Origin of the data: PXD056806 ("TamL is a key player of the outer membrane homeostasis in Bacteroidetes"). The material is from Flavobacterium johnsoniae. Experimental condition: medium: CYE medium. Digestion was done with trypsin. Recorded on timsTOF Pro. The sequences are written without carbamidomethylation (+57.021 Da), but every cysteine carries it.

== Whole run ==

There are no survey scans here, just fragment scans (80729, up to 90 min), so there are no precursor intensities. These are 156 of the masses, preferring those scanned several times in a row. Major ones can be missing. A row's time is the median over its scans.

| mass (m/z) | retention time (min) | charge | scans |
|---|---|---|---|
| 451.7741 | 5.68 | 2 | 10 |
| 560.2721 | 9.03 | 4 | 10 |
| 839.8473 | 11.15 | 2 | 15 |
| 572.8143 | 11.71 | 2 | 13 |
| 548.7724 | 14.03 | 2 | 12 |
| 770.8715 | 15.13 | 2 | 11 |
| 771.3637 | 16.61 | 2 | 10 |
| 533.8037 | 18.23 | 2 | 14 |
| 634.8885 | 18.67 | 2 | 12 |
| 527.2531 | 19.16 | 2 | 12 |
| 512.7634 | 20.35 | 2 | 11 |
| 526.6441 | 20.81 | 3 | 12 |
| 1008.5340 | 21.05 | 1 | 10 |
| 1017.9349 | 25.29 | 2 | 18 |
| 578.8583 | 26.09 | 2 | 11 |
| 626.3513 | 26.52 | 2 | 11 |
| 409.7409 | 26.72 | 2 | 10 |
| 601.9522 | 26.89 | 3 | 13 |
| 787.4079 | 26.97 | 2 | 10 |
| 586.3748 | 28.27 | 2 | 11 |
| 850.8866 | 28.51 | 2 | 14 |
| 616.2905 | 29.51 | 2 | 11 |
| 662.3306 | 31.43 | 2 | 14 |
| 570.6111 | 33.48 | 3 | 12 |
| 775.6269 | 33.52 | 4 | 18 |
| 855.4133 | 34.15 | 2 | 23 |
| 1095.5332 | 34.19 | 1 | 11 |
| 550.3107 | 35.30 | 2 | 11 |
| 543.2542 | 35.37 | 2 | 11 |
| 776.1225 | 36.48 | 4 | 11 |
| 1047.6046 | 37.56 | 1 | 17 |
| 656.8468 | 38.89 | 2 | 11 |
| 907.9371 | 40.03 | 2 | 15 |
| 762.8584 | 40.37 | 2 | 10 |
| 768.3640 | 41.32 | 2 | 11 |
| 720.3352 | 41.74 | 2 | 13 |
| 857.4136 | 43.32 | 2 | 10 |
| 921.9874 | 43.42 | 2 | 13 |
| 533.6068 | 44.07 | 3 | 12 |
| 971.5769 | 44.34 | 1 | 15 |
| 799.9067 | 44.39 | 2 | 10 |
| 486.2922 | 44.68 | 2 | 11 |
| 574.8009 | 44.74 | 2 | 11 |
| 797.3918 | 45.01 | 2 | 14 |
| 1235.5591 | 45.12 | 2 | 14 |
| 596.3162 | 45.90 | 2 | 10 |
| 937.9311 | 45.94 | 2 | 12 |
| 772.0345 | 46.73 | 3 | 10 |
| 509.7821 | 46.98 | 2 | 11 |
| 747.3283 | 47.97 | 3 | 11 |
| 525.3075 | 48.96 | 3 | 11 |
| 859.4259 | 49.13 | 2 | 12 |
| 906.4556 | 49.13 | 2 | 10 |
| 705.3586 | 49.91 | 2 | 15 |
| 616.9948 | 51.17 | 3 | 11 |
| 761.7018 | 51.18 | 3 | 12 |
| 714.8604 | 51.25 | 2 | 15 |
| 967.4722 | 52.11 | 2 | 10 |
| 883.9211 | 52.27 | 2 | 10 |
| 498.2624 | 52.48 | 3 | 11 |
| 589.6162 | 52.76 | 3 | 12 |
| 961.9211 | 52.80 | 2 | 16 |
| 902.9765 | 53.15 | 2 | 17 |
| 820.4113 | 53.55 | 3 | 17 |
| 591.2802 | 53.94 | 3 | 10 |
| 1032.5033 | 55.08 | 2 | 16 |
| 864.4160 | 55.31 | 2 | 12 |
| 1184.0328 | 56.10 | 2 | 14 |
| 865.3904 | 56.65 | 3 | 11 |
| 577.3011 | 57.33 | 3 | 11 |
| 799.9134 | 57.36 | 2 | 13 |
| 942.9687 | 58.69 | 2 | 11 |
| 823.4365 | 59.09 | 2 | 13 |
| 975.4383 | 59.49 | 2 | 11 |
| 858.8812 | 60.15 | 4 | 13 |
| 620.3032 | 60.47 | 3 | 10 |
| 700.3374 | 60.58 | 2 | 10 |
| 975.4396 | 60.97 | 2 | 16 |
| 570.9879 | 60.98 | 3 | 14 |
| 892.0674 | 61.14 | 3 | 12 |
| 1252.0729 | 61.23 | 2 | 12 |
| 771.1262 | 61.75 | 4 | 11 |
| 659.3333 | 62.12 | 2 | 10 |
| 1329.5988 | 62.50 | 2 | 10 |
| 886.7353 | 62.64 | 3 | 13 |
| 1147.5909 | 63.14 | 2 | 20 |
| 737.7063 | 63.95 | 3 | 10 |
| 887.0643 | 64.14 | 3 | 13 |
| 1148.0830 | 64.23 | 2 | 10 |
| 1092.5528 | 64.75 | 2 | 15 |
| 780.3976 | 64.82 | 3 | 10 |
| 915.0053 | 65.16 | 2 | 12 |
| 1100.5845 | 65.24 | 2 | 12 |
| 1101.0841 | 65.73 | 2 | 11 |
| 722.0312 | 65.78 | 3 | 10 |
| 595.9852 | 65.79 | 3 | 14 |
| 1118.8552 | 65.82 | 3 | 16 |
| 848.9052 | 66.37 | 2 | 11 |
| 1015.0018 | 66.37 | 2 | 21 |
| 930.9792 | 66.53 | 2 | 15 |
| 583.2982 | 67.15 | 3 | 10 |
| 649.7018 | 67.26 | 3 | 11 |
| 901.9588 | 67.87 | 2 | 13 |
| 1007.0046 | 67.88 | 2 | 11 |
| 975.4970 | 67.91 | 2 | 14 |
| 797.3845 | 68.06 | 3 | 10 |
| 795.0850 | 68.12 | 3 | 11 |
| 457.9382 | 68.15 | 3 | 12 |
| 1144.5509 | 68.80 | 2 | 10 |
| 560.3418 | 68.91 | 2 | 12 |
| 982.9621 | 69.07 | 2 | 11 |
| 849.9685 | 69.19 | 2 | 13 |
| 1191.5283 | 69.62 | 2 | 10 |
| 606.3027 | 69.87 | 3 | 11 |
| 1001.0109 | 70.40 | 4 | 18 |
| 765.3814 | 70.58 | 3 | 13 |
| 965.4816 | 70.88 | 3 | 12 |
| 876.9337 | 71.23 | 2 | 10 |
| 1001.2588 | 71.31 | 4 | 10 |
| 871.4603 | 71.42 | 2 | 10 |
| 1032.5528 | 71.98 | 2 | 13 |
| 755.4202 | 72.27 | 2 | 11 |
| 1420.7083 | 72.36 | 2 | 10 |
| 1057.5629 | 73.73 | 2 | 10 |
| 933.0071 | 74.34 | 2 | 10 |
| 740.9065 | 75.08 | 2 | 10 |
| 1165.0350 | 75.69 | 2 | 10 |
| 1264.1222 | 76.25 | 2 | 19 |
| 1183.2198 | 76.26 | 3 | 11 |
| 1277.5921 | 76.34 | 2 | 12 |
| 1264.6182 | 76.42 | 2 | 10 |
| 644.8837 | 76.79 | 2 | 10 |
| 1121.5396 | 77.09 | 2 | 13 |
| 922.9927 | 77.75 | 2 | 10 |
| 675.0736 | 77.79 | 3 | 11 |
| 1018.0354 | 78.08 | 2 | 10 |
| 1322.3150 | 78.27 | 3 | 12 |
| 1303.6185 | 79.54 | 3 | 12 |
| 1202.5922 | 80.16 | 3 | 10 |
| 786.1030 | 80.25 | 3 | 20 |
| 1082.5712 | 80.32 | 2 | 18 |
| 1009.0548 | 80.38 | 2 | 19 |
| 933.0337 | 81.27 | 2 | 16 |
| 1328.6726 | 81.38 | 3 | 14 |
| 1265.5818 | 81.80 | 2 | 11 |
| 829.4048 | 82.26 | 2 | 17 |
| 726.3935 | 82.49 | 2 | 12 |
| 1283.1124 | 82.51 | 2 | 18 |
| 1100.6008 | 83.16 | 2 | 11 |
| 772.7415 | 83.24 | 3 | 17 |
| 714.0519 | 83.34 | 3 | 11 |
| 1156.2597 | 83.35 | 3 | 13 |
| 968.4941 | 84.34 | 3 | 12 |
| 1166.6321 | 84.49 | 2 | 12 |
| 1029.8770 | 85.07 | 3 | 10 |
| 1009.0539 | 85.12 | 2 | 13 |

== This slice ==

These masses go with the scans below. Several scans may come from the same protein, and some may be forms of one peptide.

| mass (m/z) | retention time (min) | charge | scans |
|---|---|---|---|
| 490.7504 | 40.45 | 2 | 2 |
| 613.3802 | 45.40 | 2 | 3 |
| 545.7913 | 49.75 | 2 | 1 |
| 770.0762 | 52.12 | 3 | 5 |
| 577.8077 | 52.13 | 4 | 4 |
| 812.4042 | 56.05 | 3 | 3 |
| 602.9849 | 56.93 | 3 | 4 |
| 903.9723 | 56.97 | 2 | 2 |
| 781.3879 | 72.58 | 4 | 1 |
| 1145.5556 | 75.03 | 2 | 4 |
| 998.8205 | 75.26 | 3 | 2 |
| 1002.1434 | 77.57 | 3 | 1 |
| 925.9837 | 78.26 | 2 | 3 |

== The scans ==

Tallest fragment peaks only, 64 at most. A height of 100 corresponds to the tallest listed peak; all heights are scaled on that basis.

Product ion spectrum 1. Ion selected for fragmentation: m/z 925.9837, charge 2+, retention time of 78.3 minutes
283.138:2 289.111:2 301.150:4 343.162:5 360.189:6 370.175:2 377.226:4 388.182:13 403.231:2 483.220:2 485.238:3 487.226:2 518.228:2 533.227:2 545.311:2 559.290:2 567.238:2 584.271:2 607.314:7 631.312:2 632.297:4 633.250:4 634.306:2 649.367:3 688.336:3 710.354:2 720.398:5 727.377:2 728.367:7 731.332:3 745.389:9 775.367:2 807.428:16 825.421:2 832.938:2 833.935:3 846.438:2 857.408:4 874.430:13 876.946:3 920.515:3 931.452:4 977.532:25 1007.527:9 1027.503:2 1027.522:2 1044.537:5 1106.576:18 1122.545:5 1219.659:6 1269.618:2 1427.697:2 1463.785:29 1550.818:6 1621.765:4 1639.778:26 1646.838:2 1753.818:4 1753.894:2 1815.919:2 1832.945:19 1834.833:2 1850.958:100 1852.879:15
Candidates, best first:
1. VSNSPFLEGISITEMVK, firm, 99%
Protein: UspA domain protein (Fjoh_1627, A5FJF6)
Peak labels: 377.23 [y3], 607.31 [y5], 720.40 [y6], 807.43 [y7], 920.52 [y8], 977.53 [y9], 1106.58 [y10], 1219.66 [y11], 1463.79 [y13], 1550.82 [y14], 832.94 [y15^2+], 301.15 [b3], 388.18 [b4], 485.24 [b5], 632.30 [b6], 745.39 [b7], 874.43 [b8], 931.45 [b9], 1044.54 [b10], 1646.84 [y15-18], 283.14 [b3-18], 370.18 [b4-18], 727.38 [b7-18], 728.37 [b7-17], 857.41 [b8-17], 1027.50 [b10-17], 360.19 [a4], 846.44 [a8], 1850.96 [prec]
Likely interfering peptide: VNPDGTFDPNFFVDLR/2 at m/z 926.95, with 403.23 [y3], 483.22 [b5], 584.27 [b6], 649.37 [y5], 731.33 [b7], 1007.53 [y8], 1427.70 [y12], 1639.78 [y14], 1753.82 [y15]

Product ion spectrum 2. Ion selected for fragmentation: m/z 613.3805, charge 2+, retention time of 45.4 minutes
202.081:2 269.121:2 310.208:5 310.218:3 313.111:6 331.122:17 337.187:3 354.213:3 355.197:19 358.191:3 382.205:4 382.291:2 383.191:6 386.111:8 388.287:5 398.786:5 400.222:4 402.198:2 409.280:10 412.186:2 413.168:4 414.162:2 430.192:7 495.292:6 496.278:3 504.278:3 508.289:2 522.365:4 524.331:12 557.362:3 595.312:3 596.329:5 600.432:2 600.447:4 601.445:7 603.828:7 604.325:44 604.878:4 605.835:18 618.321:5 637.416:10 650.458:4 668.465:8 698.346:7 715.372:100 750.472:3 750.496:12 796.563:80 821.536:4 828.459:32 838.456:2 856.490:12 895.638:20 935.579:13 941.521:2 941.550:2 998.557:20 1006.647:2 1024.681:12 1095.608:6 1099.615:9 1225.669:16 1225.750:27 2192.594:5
Candidates, best first:
1. NSEVPVLVIKK, firm, 99%
Protein: UspA domain protein (Fjoh_1627, A5FJF6)
Peak labels: 388.29 [y3], 600.45 [y5], 796.56 [y7], 398.79 [y7^2+], 895.64 [y8], 1024.68 [y9], 202.08 [b2], 331.12 [b3], 430.19 [b4], 838.46 [b8], 1006.65 [y9-18], 313.11 [b3-18], 412.19 [b4-18], 413.17 [b4-17], 402.20 [a4], 1225.75 [prec], 409.28 [int(VPVL)], 522.37 [int(PVLVI)], 650.46 [int(PVLVIK)]
Likely interfering peptide: QTGILPNSELR/2 at m/z 614.33, with 504.28 [y4], 618.32 [y5], 715.37 [y6], 828.46 [y7], 998.56 [y9]

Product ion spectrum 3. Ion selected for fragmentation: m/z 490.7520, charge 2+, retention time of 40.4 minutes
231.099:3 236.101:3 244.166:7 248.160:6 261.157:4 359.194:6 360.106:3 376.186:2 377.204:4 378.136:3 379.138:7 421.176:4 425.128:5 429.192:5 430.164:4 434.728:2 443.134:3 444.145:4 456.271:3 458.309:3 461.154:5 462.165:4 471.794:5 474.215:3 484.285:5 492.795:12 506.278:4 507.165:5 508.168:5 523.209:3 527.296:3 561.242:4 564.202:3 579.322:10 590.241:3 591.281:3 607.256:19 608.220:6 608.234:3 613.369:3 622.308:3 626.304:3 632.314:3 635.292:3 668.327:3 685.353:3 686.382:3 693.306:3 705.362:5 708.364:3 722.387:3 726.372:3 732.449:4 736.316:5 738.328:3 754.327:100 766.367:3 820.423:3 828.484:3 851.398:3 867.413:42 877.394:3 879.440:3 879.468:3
Candidates, best first:
1. ILFDDETK, good, 90%
Protein: Cytochrome oxidase maturation protein, cbb3-type (SAMN05444388_105280, A0A1M7BFC0)
Peak labels: 248.16 [y2], 377.20 [y3], 607.26 [y5], 754.33 [y6], 867.41 [y7], 359.19 [y3-18], 474.22 [y4-18], 590.24 [y5-17], 736.32 [y6-18], 231.10 [int(ET)], 360.11 [int(DDE)], 376.19 [int(LFD)], 461.15 [int(DDET)]

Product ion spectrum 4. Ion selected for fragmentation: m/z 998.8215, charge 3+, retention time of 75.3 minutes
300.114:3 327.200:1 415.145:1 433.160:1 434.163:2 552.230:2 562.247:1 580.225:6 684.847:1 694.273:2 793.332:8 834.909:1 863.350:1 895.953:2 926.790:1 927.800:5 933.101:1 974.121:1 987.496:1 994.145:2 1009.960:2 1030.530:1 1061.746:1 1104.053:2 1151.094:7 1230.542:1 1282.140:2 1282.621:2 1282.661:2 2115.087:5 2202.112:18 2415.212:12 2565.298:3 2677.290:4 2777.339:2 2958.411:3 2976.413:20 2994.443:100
Candidates, best first:
1. DTTDFNVSNIVFASDFTDETKKPFQK, tentative, 60%
Protein: UspA domain protein (Fjoh_1627, A5FJF6), if the peptide is right
Peak labels: 2115.09 [y18], 2202.11 [y19], 1151.09 [y20^2+], 2415.21 [y21], 2677.29 [y23], 926.79 [y24^3+], 433.16 [b4], 580.23 [b5], 694.27 [b6], 793.33 [b7], 300.11 [b3-18], 415.15 [b4-18], 863.35 [b8-17], 552.23 [a5], 2994.44 [prec]

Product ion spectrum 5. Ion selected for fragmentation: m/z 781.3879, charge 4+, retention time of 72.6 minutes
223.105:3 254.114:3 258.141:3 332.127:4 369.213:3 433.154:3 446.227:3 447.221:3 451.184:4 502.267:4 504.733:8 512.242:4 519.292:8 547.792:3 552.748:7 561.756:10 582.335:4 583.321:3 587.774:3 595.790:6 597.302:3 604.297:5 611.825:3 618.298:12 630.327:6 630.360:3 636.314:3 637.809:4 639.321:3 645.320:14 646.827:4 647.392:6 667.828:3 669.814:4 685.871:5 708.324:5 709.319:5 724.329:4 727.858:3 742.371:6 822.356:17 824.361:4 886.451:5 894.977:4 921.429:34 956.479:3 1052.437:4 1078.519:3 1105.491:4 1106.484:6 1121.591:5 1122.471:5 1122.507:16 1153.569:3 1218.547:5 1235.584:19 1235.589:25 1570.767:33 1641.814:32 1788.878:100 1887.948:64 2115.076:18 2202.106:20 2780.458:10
Candidates, best first:
1. KDTTDFNVSNIVFASDFTDETKKPFQK, firm, 99%
Protein: UspA domain protein (Fjoh_1627, A5FJF6)
Peak labels: 519.29 [y4], 647.39 [y5], 742.37 [y12^2+], 1570.77 [y13], 1641.81 [y14], 1788.88 [y15], 1887.95 [y16], 2115.08 [y18], 2202.11 [y19], 446.23 [b4], 708.32 [b6], 822.36 [b7], 921.43 [b8], 504.73 [b9^2+], 1122.51 [b10], 561.76 [b10^2+], 1235.59 [b11], 618.30 [b11^2+], 667.83 [b12^2+], 258.14 [y2-17], 502.27 [y4-17], 630.36 [y5-17], 1105.49 [b10-17], 552.75 [b10-18^2+], 1218.55 [b11-17], 433.15 [int(DTTD)], 451.18 [int(SDFT)]

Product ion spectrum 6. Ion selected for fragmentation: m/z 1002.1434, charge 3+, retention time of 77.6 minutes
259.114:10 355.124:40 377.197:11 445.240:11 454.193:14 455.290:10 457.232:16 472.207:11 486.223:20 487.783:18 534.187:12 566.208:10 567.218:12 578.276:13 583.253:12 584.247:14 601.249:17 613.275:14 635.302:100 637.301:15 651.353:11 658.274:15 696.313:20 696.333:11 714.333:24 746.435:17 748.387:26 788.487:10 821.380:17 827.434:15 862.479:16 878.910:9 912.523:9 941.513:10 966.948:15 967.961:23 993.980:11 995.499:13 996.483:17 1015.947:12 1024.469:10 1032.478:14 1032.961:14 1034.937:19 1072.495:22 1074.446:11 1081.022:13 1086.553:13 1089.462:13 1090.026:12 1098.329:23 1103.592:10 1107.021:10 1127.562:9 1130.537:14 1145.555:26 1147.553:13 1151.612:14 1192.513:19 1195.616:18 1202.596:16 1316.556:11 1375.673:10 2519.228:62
Candidates, best first:
1. EQDIDLIIMGSHGSSGMEELLIGSNTEK as its M+1 isotope, tentative, 45%
Protein: UspA domain protein (Fjoh_1627, A5FJF6), if the peptide is right
Peak labels: 377.20 [y3], 578.28 [y5], 635.30 [y6], 748.39 [y7], 487.78 [y9^2+], 1103.59 [y10], 966.95 [y19^2+], 1032.48 [y20^2+], 1145.56 [y22^2+], 486.22 [b4], 601.25 [b5], 714.33 [b6], 1086.55 [y10-17], 355.12 [b3-18], 696.31 [b6-18], 696.33 [b13-18^2+], 455.29 [int(IDLI)], 457.23 [int(DIDL)], 472.21 [int(QDID)]

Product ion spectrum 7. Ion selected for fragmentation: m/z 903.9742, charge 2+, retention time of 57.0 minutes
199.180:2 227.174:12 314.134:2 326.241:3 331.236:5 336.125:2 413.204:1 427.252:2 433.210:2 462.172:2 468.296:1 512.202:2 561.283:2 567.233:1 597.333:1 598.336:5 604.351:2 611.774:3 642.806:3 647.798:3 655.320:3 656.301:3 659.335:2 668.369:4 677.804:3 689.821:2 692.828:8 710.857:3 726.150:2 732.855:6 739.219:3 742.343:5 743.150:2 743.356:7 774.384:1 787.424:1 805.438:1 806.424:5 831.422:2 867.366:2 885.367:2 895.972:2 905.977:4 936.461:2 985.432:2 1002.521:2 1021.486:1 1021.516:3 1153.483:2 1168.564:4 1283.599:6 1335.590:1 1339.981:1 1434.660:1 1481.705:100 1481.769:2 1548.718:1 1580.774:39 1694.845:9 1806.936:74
Candidates, best first:
1. ILVPTDFSEHAEHALK, firm, 99%
Protein: UspA domain protein (Fjoh_1627, A5FJF6)
Peak labels: 331.24 [y3], 468.30 [y4], 597.33 [y5], 668.37 [y6], 805.44 [y7], 1021.52 [y9], 1168.56 [y10], 1283.60 [y11], 692.83 [y12^2+], 1481.71 [y13], 1580.77 [y14], 227.17 [b2], 326.24 [b3], 1002.52 [b9], 774.38 [b14^2+], 787.42 [y7-18], 732.86 [y13-17^2+], 561.28 [b10-18^2+], 199.18 [a2], 1806.94 [prec], 314.13 [int(PTD)], 413.20 [int(VPTD)]

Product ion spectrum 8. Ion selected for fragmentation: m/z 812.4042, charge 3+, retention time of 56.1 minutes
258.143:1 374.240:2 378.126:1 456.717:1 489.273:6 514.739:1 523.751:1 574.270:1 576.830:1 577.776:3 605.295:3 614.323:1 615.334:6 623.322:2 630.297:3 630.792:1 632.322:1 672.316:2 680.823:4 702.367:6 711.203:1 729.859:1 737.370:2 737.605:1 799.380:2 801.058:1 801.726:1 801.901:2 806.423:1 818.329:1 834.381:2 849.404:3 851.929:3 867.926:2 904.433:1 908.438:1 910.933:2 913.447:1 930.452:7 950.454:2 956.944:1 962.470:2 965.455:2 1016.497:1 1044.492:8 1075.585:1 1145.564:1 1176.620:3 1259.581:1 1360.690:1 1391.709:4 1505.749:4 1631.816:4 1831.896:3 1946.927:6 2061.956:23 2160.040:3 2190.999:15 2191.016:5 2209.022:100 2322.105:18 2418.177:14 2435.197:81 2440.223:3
Against scan 3, this peptide measures about 1454.70 Da heavier. Shifted by that mass: that scan's y3 to 1831.90 (y16 here), y5 to 2061.96 (y18 here), y6 to 2209.02 (y19 here), y7 to 2322.11 (y20 here).
Candidates, best first:
1. ILFDDETKITSQNNNSPIEEK, firm, 99%
Protein: Cytochrome oxidase maturation protein, cbb3-type (SAMN05444388_105280, A0A1M7BFC0)
Peak labels: 615.33 [y5], 702.37 [y6], 930.45 [y8], 1044.49 [y9], 1259.58 [y11], 630.30 [y11^2+], 680.82 [y12^2+], 737.37 [y13^2+], 851.93 [y15^2+], 1831.90 [y16], 1946.93 [y17], 2061.96 [y18], 2209.02 [y19], 2322.11 [y20], 374.24 [b3], 489.27 [b4], 834.38 [b7], 962.47 [b8], 1176.62 [b10], 632.32 [b11^2+], 1391.71 [b12], 1505.75 [b13], 910.93 [b16^2+], 2160.04 [b19], 258.14 [y2-18], 799.38 [y7-17], 456.72 [y8-18^2+], 577.78 [y10-18^2+], 672.32 [y12-17^2+], 965.46 [y17-17^2+], 2191.02 [y19-18], 623.32 [b11-18^2+], 950.45 [b17-18^2+], 2435.20 [prec], 378.13 [int(FDD)]

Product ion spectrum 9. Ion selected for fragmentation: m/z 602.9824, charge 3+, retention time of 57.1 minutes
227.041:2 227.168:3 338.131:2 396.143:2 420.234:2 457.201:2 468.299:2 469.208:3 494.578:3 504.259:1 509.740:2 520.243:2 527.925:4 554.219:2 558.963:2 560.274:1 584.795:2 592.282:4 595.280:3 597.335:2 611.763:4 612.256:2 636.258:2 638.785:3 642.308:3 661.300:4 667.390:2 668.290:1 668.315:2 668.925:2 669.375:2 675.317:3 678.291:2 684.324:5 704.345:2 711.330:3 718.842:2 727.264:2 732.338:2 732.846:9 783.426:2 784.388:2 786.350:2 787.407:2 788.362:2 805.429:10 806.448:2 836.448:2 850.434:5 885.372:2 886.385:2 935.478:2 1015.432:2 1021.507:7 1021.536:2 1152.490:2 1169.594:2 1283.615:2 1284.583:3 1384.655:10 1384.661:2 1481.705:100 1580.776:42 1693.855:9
Same neutral mass as scan 7, in a different charge state and at about the same time. Recurring here: scan 7's y4, y5, y7, y9, y11, y13 and y14.
Candidates, best first:
1. ILVPTDFSEHAEHALK, firm, 99%
Protein: UspA domain protein (Fjoh_1627, A5FJF6)
Peak labels: 468.30 [y4], 597.34 [y5], 805.43 [y7], 1021.51 [y9], 584.80 [y10^2+], 1283.62 [y11], 642.31 [y11^2+], 1384.66 [y12], 1481.71 [y13], 494.58 [y13^3+], 1580.78 [y14], 1693.86 [y15], 684.32 [y12-17^2+], 732.85 [y13-17^2+]

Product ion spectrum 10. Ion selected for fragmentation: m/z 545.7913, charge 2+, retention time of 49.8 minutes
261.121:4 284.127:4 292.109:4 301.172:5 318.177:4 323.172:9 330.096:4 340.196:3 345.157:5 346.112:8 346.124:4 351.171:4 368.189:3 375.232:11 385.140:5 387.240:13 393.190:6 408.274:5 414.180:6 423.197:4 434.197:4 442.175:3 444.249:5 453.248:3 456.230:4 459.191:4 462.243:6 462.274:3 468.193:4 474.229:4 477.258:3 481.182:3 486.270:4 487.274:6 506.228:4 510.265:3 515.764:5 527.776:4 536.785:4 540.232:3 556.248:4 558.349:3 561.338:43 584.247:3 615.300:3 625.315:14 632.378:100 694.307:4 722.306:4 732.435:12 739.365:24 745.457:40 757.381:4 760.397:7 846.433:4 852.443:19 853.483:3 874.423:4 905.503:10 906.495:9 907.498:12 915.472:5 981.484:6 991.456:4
Candidates, best first:
1. ANCIAPGFIK, firm, 99%
Protein: Short-chain dehydrogenase/reductase SDR (Fjoh_1994, A5FIE3)
Peak labels: 561.34 [y5], 632.38 [y6], 745.46 [y7], 905.50 [y8], 453.25 [y8^2+], 510.27 [y9^2+], 346.11 [b3], 442.18 [b4-17], 536.79 [prec-18^2+], 345.16 [int(CIA)]

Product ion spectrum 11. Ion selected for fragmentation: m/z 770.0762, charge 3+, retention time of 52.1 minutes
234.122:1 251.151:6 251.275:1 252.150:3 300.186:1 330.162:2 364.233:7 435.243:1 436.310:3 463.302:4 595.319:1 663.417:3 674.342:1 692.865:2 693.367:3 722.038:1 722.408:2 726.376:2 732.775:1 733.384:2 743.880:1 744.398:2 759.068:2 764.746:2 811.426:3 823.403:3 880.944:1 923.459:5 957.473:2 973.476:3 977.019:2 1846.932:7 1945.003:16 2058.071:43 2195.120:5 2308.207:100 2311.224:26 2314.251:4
Candidates, best first:
1. IHLVSICTPNSFKPTHVTEK, good, 90%
Protein: UspA domain protein (Fjoh_1627, A5FJF6)
Peak labels: 811.43 [y7], 692.87 [y12^2+], 823.40 [y14^2+], 923.46 [y16^2+], 2058.07 [y18], 2195.12 [y19], 251.15 [b2], 364.23 [b3], 463.30 [b4], 663.42 [b6], 595.32 [y5-18], 2308.21 [prec], 330.16 [int(VTE)], 693.37 [y12^2+ iso1]

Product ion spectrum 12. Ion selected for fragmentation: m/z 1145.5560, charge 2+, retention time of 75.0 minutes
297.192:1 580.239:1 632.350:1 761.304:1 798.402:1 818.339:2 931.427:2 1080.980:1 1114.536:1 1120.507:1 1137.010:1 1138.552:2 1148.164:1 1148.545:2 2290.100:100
Candidates, best first:
1. GIINFSNSINADIIGMCTHGR, tentative, 60%
Protein: UspA domain protein (Fjoh_1627, A5FJF6), if the peptide is right
Peak labels: 761.30 [y6], 818.34 [y7], 931.43 [y8], 632.35 [b6], 1114.54 [b11-17], 2290.10 [prec]

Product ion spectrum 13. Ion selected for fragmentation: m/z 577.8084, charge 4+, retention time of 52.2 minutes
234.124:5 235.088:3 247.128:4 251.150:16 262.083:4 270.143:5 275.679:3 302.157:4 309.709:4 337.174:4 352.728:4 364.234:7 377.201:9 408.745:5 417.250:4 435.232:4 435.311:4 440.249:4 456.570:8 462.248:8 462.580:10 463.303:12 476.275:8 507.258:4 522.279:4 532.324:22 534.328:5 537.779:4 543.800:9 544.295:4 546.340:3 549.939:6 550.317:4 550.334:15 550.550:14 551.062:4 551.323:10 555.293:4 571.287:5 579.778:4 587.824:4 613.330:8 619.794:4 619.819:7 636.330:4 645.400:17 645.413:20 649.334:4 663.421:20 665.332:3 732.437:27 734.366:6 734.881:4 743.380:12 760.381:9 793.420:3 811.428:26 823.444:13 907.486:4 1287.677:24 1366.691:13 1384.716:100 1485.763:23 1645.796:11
Same neutral mass as scan 11, at another charge and at about the same time. Shared peaks include scan 11's b2, b3, b4, b6 and y7.
Candidates, best first:
1. IHLVSICTPNSFKPTHVTEK, firm, 99%
Protein: UspA domain protein (Fjoh_1627, A5FJF6)
Peak labels: 377.20 [y3], 476.28 [y4], 613.33 [y5], 811.43 [y7], 543.80 [y9^2+], 1287.68 [y11], 1384.72 [y12], 462.25 [y12^3+], 1485.76 [y13], 743.38 [y13^2+], 1645.80 [y14], 251.15 [b2], 364.23 [b3], 463.30 [b4], 550.33 [b5], 663.42 [b6], 823.44 [b7], 793.42 [y7-18], 1366.69 [y12-18], 734.88 [y13-17^2+], 532.32 [b5-18], 645.41 [b6-18], 262.08 [int(CT)], 435.23 [int(PTHV)], 462.58 [y12^3+ iso1]

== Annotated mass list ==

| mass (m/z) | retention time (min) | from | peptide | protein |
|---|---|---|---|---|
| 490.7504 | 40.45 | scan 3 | ILFDDETK | Cytochrome oxidase maturation protein, cbb3-type (A0A1M7BFC0) |
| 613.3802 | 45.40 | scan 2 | NSEVPVLVIKK | UspA domain protein (A5FJF6) |
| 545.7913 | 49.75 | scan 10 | ANCIAPGFIK | Short-chain dehydrogenase/reductase SDR (A5FIE3) |
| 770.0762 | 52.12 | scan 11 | IHLVSICTPNSFKPTHVTEK | UspA domain protein (A5FJF6) |
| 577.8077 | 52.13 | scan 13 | IHLVSICTPNSFKPTHVTEK | UspA domain protein (A5FJF6) |
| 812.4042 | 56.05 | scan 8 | ILFDDETKITSQNNNSPIEEK | Cytochrome oxidase maturation protein, cbb3-type (A0A1M7BFC0) |
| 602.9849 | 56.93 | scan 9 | ILVPTDFSEHAEHALK | UspA domain protein (A5FJF6) |
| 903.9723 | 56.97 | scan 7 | ILVPTDFSEHAEHALK | UspA domain protein (A5FJF6) |
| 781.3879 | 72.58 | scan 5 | KDTTDFNVSNIVFASDFTDETKKPFQK | UspA domain protein (A5FJF6) |
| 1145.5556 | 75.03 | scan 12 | GIINFSNSINADIIGMCTHGR (uncertain) | UspA domain protein (A5FJF6), if the peptide is right |
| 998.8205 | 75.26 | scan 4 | DTTDFNVSNIVFASDFTDETKKPFQK (uncertain) | UspA domain protein (A5FJF6), if the peptide is right |
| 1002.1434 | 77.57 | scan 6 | EQDIDLIIMGSHGSSGMEELLIGSNTEK as its M+1 isotope (only a guess) | UspA domain protein (A5FJF6), if the peptide is right |
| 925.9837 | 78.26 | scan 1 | VSNSPFLEGISITEMVK | UspA domain protein (A5FJF6) |

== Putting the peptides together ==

- Scans 1, 2, 5, 7, 9, 11 and 13: 5 peptides of UspA domain protein (Fjoh_1627, A5FJF6). These scans cover residues 4-19, 71-87, 132-168 and 180-199 of its 274 residues. Scans 4, 6 and 12 may belong here too.
- Scans 3 and 8: 2 peptides of Cytochrome oxidase maturation protein, cbb3-type (SAMN05444388_105280, A0A1M7BFC0). These scans cover residues 41-61 of its 63 residues.